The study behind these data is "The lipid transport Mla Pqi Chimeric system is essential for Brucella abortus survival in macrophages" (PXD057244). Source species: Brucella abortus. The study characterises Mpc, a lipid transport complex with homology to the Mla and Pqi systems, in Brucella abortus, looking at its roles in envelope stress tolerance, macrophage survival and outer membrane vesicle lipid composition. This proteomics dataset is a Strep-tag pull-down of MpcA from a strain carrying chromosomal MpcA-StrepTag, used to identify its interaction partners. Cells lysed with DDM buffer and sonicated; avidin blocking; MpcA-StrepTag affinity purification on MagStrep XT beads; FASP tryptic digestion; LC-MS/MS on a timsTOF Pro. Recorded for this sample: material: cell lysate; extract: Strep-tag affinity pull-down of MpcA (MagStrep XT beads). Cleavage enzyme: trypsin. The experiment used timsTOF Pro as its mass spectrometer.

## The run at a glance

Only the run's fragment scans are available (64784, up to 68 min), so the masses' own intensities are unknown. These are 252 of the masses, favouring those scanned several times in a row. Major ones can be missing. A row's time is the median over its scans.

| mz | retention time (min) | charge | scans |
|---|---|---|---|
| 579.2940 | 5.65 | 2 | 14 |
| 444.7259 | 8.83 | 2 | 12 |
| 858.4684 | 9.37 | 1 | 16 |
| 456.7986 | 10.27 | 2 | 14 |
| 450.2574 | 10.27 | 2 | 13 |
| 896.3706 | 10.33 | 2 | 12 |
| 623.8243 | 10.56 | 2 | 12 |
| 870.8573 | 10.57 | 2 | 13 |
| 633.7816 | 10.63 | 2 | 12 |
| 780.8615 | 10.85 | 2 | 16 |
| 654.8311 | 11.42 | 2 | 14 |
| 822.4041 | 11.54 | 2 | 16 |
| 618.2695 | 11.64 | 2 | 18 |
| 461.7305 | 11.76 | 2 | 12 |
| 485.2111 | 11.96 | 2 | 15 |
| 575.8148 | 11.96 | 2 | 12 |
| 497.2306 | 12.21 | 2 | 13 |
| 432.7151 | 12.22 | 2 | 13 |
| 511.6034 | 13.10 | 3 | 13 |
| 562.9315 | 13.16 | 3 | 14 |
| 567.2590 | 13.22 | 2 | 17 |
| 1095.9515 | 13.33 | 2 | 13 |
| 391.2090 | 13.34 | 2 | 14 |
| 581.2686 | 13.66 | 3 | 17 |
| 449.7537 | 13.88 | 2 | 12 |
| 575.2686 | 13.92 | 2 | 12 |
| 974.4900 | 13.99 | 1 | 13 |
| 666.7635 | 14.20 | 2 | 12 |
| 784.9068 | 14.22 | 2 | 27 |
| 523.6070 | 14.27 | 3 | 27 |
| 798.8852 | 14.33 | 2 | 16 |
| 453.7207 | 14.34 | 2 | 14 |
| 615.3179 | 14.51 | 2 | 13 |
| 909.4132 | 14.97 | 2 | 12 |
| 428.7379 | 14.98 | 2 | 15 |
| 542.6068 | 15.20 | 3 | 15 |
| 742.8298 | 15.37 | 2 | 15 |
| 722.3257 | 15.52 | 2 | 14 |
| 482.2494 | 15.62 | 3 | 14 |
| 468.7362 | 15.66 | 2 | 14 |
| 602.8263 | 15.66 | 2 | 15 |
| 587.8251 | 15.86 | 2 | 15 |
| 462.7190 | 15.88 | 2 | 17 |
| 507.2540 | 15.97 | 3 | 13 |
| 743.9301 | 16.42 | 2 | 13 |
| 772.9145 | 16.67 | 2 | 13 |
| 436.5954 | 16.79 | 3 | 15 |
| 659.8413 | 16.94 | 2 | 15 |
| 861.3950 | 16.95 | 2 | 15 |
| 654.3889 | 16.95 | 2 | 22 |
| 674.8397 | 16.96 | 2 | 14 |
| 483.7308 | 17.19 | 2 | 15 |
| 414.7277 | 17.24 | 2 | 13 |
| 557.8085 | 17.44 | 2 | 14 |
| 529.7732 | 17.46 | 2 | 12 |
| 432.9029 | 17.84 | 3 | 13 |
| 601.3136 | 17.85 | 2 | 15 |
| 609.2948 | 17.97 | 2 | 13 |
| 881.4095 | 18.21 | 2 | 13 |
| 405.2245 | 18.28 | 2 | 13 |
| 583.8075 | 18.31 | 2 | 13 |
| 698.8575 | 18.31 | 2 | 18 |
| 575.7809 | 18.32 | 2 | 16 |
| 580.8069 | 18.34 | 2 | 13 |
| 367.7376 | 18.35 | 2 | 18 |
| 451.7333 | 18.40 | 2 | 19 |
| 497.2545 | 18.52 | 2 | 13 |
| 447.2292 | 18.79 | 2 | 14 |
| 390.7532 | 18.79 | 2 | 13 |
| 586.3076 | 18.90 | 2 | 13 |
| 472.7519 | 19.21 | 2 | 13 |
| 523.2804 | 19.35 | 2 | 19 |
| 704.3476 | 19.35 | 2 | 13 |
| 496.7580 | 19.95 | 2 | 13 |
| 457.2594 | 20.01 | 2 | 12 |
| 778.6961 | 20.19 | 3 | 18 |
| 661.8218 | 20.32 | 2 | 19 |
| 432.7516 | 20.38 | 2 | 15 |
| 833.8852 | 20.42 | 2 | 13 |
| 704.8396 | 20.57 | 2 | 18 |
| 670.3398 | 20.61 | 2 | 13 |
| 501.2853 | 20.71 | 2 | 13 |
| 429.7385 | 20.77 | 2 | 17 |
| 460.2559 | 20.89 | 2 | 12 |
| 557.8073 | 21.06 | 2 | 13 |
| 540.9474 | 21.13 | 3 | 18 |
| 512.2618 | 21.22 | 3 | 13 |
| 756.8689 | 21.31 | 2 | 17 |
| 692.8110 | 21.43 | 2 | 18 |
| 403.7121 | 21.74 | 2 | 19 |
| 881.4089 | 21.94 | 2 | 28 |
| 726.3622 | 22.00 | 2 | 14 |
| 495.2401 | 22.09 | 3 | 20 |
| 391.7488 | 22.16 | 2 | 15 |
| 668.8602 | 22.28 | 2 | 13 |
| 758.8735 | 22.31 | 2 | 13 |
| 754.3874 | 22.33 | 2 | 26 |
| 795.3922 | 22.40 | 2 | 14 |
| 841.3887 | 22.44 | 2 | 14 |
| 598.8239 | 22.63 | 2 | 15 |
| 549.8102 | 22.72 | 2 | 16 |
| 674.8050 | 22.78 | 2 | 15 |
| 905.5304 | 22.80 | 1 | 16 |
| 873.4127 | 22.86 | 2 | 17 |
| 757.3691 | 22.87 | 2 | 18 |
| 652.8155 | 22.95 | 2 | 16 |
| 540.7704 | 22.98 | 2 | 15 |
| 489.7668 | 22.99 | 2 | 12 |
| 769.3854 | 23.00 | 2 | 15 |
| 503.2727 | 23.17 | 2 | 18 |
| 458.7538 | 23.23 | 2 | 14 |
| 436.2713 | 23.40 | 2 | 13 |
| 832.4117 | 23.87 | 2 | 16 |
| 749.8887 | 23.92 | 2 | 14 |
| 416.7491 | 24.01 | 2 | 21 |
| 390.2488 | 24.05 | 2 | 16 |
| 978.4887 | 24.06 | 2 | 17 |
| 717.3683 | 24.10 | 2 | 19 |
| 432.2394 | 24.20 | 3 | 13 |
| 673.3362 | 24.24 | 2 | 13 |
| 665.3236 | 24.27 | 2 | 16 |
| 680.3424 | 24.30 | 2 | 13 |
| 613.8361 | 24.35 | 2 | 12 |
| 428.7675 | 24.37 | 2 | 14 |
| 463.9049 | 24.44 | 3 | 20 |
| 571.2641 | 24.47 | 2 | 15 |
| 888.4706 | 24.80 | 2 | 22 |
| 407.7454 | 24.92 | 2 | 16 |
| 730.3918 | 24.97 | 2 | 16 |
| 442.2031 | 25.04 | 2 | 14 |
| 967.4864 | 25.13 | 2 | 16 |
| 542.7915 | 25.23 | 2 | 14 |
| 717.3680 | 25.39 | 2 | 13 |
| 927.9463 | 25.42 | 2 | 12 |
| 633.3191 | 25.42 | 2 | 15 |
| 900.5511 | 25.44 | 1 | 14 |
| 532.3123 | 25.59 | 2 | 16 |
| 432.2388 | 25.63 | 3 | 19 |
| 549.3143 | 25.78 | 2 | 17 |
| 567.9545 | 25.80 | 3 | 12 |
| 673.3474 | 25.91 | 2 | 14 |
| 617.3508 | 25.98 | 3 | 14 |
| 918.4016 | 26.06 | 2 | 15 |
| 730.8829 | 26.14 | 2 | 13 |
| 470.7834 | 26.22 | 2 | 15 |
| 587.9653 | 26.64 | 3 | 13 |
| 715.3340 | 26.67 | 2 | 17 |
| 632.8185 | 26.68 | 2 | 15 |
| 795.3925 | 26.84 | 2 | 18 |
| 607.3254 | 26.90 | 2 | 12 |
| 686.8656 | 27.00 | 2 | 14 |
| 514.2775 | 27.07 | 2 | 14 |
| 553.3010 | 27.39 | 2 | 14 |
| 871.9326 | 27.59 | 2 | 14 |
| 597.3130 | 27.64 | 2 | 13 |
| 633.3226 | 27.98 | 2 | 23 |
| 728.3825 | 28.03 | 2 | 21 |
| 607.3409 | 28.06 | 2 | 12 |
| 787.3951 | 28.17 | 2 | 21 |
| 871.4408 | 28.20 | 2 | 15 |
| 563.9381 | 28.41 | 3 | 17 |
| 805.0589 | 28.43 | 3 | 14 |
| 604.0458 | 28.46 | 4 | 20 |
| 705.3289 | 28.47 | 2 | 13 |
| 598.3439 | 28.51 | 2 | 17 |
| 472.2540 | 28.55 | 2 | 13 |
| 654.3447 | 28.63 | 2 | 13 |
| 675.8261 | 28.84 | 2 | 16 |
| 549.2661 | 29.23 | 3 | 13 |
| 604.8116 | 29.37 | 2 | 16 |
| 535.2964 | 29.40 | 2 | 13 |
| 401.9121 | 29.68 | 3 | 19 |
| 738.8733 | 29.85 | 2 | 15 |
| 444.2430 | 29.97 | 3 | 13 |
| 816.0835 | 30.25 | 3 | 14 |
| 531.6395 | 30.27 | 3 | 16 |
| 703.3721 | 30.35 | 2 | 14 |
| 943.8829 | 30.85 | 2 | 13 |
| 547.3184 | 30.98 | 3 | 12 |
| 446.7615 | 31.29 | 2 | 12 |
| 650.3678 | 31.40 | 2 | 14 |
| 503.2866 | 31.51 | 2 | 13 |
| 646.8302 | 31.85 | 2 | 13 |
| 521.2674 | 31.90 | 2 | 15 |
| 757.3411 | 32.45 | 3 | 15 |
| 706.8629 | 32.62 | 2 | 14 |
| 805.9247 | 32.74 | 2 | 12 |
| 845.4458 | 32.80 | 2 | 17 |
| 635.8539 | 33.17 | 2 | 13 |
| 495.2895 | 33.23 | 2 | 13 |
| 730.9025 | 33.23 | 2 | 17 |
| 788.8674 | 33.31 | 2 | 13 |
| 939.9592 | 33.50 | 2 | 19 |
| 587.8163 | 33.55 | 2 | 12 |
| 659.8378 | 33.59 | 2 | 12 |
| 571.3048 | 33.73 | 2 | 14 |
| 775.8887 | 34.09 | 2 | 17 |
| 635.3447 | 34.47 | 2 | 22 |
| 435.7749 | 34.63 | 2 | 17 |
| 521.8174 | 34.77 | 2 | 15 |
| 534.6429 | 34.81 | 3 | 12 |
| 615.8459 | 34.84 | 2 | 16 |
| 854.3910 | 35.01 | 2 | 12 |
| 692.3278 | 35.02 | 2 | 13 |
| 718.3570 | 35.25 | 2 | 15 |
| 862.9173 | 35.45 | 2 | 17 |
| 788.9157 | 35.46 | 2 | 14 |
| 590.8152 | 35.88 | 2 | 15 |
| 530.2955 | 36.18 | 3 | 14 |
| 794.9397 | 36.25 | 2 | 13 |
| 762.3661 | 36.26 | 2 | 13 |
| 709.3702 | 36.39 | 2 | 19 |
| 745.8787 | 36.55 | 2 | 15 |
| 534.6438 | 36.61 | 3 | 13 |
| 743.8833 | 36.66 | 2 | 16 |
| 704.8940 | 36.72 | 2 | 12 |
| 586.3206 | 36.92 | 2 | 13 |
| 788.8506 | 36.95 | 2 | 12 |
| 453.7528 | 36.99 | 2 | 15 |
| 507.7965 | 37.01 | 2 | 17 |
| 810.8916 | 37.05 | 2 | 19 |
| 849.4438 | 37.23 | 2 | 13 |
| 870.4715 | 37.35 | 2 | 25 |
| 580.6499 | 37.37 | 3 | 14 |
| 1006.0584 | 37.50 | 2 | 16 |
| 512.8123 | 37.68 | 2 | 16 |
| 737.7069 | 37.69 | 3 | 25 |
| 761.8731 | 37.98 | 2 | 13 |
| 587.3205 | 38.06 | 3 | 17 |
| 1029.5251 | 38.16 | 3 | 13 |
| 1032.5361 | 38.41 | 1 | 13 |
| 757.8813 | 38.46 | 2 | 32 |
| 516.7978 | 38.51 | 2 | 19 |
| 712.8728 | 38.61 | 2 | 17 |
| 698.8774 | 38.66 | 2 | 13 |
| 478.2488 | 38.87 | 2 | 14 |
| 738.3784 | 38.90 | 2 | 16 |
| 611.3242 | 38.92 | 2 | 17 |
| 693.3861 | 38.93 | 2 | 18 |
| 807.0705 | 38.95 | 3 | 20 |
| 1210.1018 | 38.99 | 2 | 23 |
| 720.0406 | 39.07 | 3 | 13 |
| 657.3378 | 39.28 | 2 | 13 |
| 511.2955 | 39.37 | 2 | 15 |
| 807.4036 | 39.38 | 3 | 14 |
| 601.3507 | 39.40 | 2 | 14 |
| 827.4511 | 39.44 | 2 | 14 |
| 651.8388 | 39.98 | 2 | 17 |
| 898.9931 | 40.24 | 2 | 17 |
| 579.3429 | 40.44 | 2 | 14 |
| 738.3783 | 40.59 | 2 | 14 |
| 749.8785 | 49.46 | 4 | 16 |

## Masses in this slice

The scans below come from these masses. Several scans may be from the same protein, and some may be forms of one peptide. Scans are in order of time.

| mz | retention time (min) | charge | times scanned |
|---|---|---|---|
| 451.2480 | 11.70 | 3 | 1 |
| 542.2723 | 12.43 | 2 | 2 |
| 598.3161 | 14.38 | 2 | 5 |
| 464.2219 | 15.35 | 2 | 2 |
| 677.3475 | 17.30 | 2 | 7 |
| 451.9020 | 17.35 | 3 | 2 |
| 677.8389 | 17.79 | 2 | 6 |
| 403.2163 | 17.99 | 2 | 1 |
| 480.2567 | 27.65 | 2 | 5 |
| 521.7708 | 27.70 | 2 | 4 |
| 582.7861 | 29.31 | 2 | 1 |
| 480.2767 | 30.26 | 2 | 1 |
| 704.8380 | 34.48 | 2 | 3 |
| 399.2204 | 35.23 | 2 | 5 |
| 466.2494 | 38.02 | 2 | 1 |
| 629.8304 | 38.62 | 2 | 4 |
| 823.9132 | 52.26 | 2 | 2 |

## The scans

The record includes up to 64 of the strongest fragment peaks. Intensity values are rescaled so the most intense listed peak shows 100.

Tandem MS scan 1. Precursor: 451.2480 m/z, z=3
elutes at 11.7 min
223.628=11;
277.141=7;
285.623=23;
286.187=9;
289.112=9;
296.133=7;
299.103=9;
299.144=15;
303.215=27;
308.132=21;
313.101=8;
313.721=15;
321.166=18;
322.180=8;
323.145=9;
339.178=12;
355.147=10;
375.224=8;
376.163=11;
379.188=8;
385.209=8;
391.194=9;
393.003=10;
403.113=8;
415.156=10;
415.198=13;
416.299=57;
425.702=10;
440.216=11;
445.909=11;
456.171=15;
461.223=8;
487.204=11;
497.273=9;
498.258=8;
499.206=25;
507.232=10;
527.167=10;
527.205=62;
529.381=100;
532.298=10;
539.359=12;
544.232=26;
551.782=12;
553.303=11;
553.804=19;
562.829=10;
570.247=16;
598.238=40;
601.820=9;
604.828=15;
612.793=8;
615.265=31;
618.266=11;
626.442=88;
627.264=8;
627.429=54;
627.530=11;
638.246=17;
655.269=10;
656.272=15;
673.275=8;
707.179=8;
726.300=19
Call: AGTHC[Carbamidomethyl]AQPLLKR
Posterior probability: 99%
Other contenders: none
Labelled peaks: y2 303.215, y3 416.299, y4 529.381, y5 626.442, y5(2+) 313.721, b5 527.205, b6 598.238, b7 726.300, y2-NH3 286.187, y9-NH3(2+) 553.303, a5 499.206, a6 570.247, GTH internal 296.133

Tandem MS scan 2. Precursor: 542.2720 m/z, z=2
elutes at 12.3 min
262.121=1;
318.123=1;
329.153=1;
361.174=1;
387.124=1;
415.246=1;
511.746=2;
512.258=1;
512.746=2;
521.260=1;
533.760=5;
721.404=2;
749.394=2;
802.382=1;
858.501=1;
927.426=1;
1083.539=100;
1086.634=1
Call: RFGVTSTC[Carbamidomethyl]R
Posterior probability: 90%
Other contenders: none
Labelled peaks: y4(2+) 262.121, y8 927.426, b7 749.394, y2-NH3 318.123, a7 721.404, prec-NH3(2+) 533.760, prec 1083.539

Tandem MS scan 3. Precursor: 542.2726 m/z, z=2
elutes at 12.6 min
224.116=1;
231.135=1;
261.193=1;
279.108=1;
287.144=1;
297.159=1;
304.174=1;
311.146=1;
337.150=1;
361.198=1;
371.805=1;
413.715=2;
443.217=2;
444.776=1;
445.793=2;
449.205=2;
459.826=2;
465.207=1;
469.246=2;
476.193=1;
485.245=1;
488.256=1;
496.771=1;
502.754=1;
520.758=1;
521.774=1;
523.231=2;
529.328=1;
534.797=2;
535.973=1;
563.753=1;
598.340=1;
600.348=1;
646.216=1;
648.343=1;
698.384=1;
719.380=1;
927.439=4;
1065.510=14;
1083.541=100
Call: RFGVTSTC[Carbamidomethyl]R
Posterior probability: 90%
Other contenders: none
Labelled peaks: y4 523.231, y8 927.439, b2 304.174, b3 361.198, b6 648.343, prec 1083.541

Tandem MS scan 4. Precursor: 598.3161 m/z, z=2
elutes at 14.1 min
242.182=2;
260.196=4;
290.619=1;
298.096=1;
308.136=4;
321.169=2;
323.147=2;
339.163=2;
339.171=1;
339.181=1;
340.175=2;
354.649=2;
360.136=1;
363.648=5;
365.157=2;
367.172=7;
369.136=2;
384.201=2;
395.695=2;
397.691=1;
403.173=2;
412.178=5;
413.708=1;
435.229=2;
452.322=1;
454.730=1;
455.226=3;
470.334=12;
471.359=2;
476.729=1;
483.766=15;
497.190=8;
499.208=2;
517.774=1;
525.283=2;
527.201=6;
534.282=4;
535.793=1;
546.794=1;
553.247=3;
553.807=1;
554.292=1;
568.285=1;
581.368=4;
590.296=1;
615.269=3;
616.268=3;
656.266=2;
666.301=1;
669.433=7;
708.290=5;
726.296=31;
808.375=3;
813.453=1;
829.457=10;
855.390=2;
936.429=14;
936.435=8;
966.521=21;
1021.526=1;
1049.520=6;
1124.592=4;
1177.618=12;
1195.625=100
Relative to scan 1, the neutral mass is about 156.10 Da lighter. Shared peaks include that scan's b5 and b7. Moved by the same mass: scan 1's y3 to 260.196 (y2 here), y5 to 470.334 (y4 here).
Call: AGTHC[Carbamidomethyl]AQPLLK
Posterior probability: 99%
Other contenders: none
Labelled peaks: y2 260.196, y4 470.334, y6 669.433, y7 829.457, y8 966.521, y8(2+) 483.766, y9(2+) 534.282, y10 1124.592, b4 367.172, b5 527.201, b7 726.296, b7(2+) 363.648, b8(2+) 412.178, b9 936.435, b10 1049.520, y4-H2O 452.322, y5-NH3 581.368, y9-H2O(2+) 525.283, y10-NH3(2+) 554.292, b6-H2O(2+) 290.619, b7-H2O 708.290, b7-H2O(2+) 354.649, b8-H2O(2+) 403.173, a5 499.208, a10 1021.526, prec 1195.625, HC[Carbamidomethyl] internal 298.096, HC[Carbamidomethyl]A internal 369.136, HC[Carbamidomethyl]AQ internal 497.190

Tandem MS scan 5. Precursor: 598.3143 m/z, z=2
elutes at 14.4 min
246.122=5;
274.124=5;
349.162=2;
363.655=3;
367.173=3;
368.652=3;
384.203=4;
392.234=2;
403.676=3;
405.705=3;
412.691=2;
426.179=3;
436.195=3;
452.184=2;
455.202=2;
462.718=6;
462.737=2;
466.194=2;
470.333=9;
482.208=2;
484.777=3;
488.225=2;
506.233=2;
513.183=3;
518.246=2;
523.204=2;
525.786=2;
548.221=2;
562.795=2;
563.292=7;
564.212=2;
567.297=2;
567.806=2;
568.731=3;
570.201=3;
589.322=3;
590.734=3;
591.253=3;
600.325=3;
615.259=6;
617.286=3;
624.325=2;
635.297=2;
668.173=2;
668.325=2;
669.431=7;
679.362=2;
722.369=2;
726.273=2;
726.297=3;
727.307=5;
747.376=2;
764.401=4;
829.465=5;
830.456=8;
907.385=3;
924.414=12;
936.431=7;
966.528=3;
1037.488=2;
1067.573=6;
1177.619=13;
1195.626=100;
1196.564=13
The same precursor as scan 4 and at about the same time. The peaks in common include that scan's b4, b7, b7(2+), b9, y4, y6, y7 and y8.
Call: AGTHC[Carbamidomethyl]AQPLLK
Posterior probability: 99%
Other contenders: none
Labelled peaks: y4 470.333, y6 669.431, y7 829.465, y8 966.528, y9 1067.573, y10(2+) 562.795, b4 367.173, b7 726.297, b7(2+) 363.655, b9 936.431, b4-H2O 349.162, prec-H2O(2+) 589.322, prec 1195.626

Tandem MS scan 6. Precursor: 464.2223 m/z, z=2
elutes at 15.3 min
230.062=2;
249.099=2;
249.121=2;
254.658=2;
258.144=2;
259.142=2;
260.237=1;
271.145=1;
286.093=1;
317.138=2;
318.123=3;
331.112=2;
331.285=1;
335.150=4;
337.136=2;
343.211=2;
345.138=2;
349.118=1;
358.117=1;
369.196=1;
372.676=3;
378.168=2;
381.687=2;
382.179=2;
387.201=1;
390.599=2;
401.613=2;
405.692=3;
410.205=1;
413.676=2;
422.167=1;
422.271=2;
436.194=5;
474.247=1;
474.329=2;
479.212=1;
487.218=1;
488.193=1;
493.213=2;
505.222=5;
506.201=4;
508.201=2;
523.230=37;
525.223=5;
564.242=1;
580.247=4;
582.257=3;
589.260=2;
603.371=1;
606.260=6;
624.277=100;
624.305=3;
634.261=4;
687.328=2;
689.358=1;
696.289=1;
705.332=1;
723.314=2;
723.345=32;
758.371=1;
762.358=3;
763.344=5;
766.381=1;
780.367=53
Call: FGVTSTC[Carbamidomethyl]R
Posterior probability: 99%
Other contenders: none
Labelled peaks: y2 335.150, y3 436.194, y4 523.230, y5 624.277, y6 723.345, y7 780.367, y2-H2O 317.138, y2-NH3 318.123, y4-H2O 505.222, y4-NH3 506.201, y6-H2O 705.332, y7-H2O 762.358, y7-NH3 763.344, b4-H2O 387.201, GVT internal 258.144, STC[Carbamidomethyl] internal 349.118

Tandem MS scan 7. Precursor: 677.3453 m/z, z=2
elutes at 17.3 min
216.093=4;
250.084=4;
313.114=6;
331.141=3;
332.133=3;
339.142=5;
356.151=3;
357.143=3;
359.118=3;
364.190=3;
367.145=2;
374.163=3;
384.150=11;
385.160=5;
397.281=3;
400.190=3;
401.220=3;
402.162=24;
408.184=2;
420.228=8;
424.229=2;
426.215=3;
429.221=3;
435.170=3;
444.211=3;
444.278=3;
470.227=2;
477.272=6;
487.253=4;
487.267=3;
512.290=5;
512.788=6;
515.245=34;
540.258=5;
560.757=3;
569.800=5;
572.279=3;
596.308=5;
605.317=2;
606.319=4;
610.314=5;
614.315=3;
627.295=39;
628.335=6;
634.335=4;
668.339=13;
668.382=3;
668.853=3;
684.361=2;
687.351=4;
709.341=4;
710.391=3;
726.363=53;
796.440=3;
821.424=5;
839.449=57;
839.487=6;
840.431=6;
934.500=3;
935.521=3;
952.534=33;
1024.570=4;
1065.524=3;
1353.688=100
Call: SGADAIIVSNHGGR
Posterior probability: 99%
Other contenders: none
Labelled peaks: y4 426.215, y5 540.258, y6 627.295, y7 726.363, y8 839.449, y8(2+) 420.228, y9 952.534, y10(2+) 512.290, y11(2+) 569.800, y12(2+) 605.317, b5 402.162, b6 515.245, b7 628.335, b11 1065.524, y7-NH3 709.341, y8-H2O 821.424, y9-NH3 935.521, y12-H2O(2+) 596.308, b4-H2O 313.114, b5-H2O 384.150, b7-H2O 610.314, a6 487.253, prec-H2O(2+) 668.339, prec 1353.688, SNH internal 339.142, AIIV internal 397.281, y10(2+) isotope 512.788

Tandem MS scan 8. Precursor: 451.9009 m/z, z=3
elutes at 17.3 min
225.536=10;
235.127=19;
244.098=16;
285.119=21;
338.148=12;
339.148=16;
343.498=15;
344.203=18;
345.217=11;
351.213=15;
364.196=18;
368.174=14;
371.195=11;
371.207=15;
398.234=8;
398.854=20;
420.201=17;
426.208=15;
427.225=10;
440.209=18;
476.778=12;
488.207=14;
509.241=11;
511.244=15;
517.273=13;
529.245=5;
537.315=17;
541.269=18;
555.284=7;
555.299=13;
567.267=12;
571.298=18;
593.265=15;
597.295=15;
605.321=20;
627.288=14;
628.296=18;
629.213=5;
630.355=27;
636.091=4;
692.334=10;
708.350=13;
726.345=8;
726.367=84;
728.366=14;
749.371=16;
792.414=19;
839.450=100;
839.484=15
The same neutral mass as scan 7, at another charge and at about the same time. The peaks in common include that scan's y7, y8 and y12(2+).
Call: SGADAIIVSNHGGR
Posterior probability: 90%
Other contenders: none
Labelled peaks: y7 726.367, y8 839.450, y12(2+) 605.321, y7-H2O 708.350, ADAI internal 371.195

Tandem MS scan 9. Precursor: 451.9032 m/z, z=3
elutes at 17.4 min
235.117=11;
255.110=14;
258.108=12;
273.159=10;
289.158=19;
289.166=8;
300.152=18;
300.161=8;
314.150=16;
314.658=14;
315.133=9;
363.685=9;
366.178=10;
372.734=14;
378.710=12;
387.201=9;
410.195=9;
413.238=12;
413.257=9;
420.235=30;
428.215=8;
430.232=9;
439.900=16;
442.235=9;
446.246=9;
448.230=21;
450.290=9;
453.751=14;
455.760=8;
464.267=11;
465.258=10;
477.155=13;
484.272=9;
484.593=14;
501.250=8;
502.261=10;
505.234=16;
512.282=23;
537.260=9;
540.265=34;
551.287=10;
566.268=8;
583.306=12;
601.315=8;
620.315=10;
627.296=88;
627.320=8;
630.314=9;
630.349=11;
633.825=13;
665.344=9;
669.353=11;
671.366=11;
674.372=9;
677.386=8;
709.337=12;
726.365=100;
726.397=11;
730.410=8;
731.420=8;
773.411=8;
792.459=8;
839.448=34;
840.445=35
The same neutral mass as scan 7, in a different charge state and at about the same time. The peaks in common include scan 7's y5, y6, y7, y8, y8(2+) and y10(2+).
Call: SGADAIIVSNHGGR
Posterior probability: 99%
Other contenders: none
Labelled peaks: y3 289.166, y5 540.265, y6 627.296, y6(2+) 314.150, y7 726.365, y7(2+) 363.685, y8 839.448, y8(2+) 420.235, y10(2+) 512.282, y13(2+) 633.825, y7-NH3 709.337, ADA internal 258.108, DAII internal 413.238, y8 isotope 840.445

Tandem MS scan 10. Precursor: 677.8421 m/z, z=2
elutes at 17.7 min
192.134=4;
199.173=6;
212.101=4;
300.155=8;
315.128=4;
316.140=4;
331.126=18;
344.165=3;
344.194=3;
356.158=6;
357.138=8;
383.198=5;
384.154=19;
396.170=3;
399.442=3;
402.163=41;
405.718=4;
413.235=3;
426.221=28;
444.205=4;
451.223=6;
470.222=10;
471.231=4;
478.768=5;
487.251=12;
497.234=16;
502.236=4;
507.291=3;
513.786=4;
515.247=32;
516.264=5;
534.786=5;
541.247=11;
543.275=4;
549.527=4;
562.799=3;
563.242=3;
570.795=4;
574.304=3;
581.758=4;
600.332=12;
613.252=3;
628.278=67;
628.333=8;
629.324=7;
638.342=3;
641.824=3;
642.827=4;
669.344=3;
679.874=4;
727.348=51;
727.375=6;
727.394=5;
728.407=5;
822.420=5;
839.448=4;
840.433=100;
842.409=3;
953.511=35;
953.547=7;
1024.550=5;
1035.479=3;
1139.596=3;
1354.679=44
Against scan 9, the neutral mass is about 0.98 Da heavier. Moved by the same mass: scan 9's y5 to 541.247, y6 to 628.278, y7 to 727.348, y8 to 840.433.
Call: SGADAIIVSN[Deamidated]HGGR
Posterior probability: 99%
Other contenders: none
Labelled peaks: y4 426.221, y5 541.247, y6 628.278, y7 727.348, y8 840.433, y9 953.511, y10 1024.550, y11 1139.596, b4 331.126, b5 402.163, b6 515.247, b7 628.333, b8 727.394, y8-H2O 822.420, b5-H2O 384.154, b6-H2O 497.234, a6 487.251, a7 600.332, prec 1354.679, DAI internal 300.155, GADA internal 315.128

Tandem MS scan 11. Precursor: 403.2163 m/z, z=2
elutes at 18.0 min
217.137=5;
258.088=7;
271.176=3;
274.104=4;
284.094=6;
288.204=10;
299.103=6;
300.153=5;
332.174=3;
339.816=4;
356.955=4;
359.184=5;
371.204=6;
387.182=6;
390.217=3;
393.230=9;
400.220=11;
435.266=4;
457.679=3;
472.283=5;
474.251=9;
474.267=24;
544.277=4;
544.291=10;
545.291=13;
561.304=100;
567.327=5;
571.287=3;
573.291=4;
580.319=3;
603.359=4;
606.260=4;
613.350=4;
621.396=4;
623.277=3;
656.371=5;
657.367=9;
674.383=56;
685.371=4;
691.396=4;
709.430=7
Call: MLSGEIR
Posterior probability: 99%
Other contenders: none
Labelled peaks: y2 288.204, y4 474.267, y5 561.304, y6 674.383, y2-NH3 271.176, y3-NH3 400.220, y5-NH3 544.277, y6-H2O 656.371, y6-NH3 657.367, a2 217.137, SGE internal 274.104

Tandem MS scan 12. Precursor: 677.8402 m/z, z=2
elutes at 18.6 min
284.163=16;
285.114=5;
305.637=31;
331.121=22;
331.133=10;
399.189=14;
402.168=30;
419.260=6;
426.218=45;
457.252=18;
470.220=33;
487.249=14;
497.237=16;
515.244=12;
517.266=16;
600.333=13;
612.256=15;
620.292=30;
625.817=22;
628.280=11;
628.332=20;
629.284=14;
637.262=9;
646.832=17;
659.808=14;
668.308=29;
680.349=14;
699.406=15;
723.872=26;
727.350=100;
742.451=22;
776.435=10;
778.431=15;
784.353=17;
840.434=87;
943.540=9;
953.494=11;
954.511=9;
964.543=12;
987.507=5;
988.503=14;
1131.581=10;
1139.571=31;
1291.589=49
Same precursor as scan 10. The peaks in common include scan 10's b5, b6, b7, y4, y6, y7, y8 and y11.
Call: SGADAIIVSN[Deamidated]HGGR
Posterior probability: 98%
Other contenders: none
Labelled peaks: y4 426.218, y6 628.280, y7 727.350, y8 840.434, y11 1139.571, b4 331.121, b5 402.168, b6 515.244, b7 628.332, y13-NH3(2+) 625.817, b6-H2O 497.237, a6 487.249, a7 600.333

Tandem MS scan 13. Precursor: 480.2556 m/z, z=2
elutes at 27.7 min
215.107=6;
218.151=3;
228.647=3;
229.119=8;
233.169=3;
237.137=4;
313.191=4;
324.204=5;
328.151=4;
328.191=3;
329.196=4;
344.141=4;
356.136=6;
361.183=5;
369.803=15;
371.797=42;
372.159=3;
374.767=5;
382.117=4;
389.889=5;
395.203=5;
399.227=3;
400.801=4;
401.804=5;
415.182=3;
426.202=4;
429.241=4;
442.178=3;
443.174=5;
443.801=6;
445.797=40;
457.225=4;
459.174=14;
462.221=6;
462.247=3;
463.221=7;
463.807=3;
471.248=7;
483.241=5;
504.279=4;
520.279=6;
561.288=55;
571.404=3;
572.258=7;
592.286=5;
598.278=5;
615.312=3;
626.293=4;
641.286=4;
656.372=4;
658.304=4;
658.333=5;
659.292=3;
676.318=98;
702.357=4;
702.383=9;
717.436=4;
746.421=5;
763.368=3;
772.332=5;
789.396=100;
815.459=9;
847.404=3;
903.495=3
Call: GILDVEDAK
Posterior probability: 99%
Other contenders: none
Labelled peaks: y2 218.151, y4 462.221, y5 561.288, y6 676.318, y7 789.396, y7(2+) 395.203, b4 399.227, y6-H2O 658.304, y6-NH3 659.292, prec-H2O(2+) 471.248, LD internal 229.119, VEDA internal 415.182, DVED internal 459.174

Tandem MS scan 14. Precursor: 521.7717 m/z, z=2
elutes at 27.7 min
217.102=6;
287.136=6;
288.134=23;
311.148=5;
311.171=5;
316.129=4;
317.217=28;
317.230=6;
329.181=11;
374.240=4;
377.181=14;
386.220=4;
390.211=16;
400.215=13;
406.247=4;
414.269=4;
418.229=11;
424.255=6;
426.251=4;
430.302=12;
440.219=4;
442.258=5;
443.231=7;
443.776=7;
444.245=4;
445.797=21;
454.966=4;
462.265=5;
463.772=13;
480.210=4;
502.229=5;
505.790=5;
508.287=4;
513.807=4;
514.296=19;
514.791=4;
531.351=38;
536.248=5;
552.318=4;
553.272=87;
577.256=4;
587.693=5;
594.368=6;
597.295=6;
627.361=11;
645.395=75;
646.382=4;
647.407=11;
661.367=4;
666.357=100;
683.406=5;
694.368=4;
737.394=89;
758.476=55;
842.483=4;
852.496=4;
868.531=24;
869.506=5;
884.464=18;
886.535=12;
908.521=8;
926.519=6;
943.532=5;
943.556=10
Call: ASFALYNTR
Posterior probability: 99%
Other contenders: none
Labelled peaks: y3 390.211, y4 553.272, y5 666.357, y6 737.394, y7 884.464, b4 377.181, y4-NH3 536.248, b3-H2O 288.134

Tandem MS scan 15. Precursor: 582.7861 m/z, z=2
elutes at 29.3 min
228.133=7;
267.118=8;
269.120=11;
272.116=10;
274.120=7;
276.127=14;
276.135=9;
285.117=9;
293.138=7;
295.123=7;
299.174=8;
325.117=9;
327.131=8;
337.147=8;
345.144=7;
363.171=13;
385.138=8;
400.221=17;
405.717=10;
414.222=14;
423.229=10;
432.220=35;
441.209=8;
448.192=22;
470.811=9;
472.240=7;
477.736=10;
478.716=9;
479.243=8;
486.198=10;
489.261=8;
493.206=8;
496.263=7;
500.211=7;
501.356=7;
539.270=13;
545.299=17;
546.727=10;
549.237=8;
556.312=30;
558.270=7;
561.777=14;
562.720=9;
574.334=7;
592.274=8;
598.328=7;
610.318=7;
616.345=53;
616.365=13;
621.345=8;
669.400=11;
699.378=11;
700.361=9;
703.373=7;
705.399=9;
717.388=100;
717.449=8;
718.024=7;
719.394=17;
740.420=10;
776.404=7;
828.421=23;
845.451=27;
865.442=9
Call: DGFQTALEGAR
Posterior probability: 99%
Other contenders: none
Labelled peaks: y4 432.220, y5 545.299, y6 616.345, y7 717.388, y8 845.451, y8(2+) 423.229, b5 549.237, y6-H2O 598.328, y7-H2O 699.378, y7-NH3 700.361, y8-NH3 828.421, y8-H2O(2+) 414.222

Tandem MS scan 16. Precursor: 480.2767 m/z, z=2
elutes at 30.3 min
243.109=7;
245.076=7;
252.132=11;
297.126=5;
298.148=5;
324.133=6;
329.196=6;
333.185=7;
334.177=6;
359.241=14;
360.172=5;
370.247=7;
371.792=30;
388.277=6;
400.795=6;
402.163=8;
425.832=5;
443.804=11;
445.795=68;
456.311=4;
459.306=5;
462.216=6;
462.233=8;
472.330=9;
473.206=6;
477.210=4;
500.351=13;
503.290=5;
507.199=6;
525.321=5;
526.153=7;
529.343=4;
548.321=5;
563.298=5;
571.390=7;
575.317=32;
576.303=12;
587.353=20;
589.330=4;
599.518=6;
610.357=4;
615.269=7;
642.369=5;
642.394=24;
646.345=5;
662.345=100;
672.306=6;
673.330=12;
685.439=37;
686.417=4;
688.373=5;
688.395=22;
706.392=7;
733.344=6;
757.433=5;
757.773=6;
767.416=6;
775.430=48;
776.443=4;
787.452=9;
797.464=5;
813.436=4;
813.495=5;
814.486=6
Call: ALISLEGTR
Posterior probability: 85%
Other contenders: none
Labelled peaks: y3 333.185, y4 462.233, y5 575.317, y6 662.345, y7 775.430, y7-H2O 757.433, b8-H2O 767.416
Another precursor seems to contribute: FQNALLVR (2+), giving y4 500.351, y5 571.390, y6 685.439, y7 813.495

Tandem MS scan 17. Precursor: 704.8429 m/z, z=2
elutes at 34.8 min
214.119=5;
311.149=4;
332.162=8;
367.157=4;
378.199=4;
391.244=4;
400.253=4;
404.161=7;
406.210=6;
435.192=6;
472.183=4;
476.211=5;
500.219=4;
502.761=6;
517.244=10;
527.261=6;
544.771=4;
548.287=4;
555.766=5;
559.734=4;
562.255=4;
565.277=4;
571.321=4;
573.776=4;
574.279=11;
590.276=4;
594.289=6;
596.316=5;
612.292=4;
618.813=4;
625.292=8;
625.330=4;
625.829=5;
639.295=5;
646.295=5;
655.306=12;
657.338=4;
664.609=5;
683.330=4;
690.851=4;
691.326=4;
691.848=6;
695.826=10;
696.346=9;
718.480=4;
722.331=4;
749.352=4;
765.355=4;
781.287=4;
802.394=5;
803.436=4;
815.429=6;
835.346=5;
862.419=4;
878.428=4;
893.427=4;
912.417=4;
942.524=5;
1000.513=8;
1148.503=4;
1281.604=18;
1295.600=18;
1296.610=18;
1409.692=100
Call: no confident match

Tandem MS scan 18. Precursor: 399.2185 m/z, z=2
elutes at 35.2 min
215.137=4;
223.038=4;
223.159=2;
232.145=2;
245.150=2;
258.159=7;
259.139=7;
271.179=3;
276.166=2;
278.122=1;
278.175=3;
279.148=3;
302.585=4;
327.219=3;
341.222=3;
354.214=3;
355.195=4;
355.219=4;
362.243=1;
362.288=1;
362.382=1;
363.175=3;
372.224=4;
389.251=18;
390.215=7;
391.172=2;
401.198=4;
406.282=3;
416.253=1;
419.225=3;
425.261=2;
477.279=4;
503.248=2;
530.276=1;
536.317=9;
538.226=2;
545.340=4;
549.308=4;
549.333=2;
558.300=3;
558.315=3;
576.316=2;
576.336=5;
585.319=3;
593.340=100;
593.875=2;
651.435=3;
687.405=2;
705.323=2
Call: GFGFLTR
Posterior probability: 99%
Other contenders: none
Labelled peaks: y2 276.166, y3 389.251, y4 536.317, y5 593.340, y2-H2O 258.159, y2-NH3 259.139, y3-NH3 372.224, y5-NH3 576.316, b4-H2O 391.172, prec-H2O(2+) 390.215, LT internal 215.137

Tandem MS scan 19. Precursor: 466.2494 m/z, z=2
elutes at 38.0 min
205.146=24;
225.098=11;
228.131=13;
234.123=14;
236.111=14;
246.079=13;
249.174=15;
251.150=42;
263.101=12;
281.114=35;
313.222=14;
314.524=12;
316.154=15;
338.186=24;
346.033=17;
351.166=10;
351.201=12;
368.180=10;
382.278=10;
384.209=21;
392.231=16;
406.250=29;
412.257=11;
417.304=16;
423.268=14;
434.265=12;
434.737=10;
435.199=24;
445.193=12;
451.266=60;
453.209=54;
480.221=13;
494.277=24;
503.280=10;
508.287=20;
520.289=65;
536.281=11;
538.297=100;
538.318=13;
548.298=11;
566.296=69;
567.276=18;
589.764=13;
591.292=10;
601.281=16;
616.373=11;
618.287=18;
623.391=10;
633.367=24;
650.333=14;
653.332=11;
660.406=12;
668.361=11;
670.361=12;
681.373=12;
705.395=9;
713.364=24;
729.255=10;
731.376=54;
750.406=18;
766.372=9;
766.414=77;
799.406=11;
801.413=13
Call: SIIHSIDF
Posterior probability: 99%
Other contenders: none
Labelled peaks: y2 281.114, y5 618.287, y6 731.376, b4 451.266, b5 538.297, b7 766.414, y2-H2O 263.101, y6-H2O 713.364, b5-H2O 520.289, b6-H2O 633.367, HSID internal 453.209

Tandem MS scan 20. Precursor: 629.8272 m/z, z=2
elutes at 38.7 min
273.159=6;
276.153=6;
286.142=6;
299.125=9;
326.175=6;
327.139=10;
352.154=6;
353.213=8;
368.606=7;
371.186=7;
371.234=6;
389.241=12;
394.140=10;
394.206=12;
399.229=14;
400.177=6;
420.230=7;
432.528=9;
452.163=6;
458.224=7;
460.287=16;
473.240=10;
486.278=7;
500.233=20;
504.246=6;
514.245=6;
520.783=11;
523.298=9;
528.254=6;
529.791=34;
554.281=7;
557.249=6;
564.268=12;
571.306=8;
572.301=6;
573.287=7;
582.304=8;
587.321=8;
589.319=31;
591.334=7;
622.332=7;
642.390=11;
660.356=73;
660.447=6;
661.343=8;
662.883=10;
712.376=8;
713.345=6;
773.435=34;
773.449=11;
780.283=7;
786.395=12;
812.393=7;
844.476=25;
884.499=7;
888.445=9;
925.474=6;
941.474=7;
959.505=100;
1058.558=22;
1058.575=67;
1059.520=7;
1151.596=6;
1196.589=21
Call: AEVDALAEALEK
Posterior probability: 99%
Other contenders: none
Labelled peaks: y2 276.153, y3 389.241, y5 589.319, y6 660.356, y7 773.435, y8 844.476, y9 959.505, y10 1058.575, y10(2+) 529.791, y3-H2O 371.234, y5-H2O 571.306, y10-H2O(2+) 520.783, VDA internal 286.142

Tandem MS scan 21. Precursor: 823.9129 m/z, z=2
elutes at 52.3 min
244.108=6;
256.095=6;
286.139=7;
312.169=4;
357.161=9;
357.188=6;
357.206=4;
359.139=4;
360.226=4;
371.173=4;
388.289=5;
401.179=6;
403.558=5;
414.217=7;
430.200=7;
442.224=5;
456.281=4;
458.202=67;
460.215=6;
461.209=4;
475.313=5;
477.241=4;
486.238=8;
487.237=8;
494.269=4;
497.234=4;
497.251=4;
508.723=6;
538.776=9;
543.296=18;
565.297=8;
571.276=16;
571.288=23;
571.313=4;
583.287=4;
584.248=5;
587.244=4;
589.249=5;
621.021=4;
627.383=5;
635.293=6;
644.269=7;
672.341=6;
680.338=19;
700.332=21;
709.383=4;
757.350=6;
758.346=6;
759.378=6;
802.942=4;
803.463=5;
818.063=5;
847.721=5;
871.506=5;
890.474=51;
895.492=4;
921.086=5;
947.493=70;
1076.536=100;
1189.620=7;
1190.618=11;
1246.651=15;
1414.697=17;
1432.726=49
Call: unidentified

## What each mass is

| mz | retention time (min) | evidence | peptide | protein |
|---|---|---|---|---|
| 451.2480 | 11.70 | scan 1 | AGTHC[Carbamidomethyl]AQPLLKR | Cysteine desulfurase (Q57DH7) |
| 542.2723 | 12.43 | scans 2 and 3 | RFGVTSTC[Carbamidomethyl]R | Cysteine desulfurase (Q57DH7) |
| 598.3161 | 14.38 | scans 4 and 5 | AGTHC[Carbamidomethyl]AQPLLK | Cysteine desulfurase (Q57DH7) |
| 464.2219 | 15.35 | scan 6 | FGVTSTC[Carbamidomethyl]R | Cysteine desulfurase (Q57DH7) |
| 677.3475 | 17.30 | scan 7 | SGADAIIVSNHGGR | lldD |
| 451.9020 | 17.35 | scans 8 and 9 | SGADAIIVSNHGGR | lldD |
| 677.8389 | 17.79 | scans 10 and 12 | SGADAIIVSN[Deamidated]HGGR | lldD |
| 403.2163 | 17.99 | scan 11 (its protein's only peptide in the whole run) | MLSGEIR | Transcriptional regulator, GntR family (Q57AU0) (rests on one peptide) |
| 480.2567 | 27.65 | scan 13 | GILDVEDAK | lldD |
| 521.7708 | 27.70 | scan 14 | ASFALYNTR | Cysteine desulfurase (Q57DH7) |
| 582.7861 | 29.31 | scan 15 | DGFQTALEGAR | Cold-shock family protein (Q57CM8) |
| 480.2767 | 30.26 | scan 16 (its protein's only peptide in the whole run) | ALISLEGTR | pcaH (rests on one peptide) |
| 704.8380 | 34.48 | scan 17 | unlabelled | - |
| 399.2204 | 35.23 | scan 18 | GFGFLTR | Cold-shock family protein (Q57CM8) |
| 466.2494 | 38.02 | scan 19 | SIIHSIDF | lldD |
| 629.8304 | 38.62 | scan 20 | AEVDALAEALEK | Cysteine desulfurase (Q57DH7) |
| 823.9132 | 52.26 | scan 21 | unlabelled | - |

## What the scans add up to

- Scans 1, 2, 3, 4, 5, 6, 14 and 20: 6 peptides of Cysteine desulfurase (BruAb1_0943, Q57DH7). These scans cover residues 368-408 of its 414 residues.
- Scans 7, 8, 9, 10, 12, 13 and 19: 3 peptides of LldD, L-lactate dehydrogenase (lldD, Q579D8). These scans cover residues 253-261, 266-279 and 374-381 of its 381 residues.
- Scans 15 and 18: 2 peptides of Cold-shock family protein (BruAb1_1268, Q57CM8). These scans cover residues 62-72 and 131-137 of its 193 residues.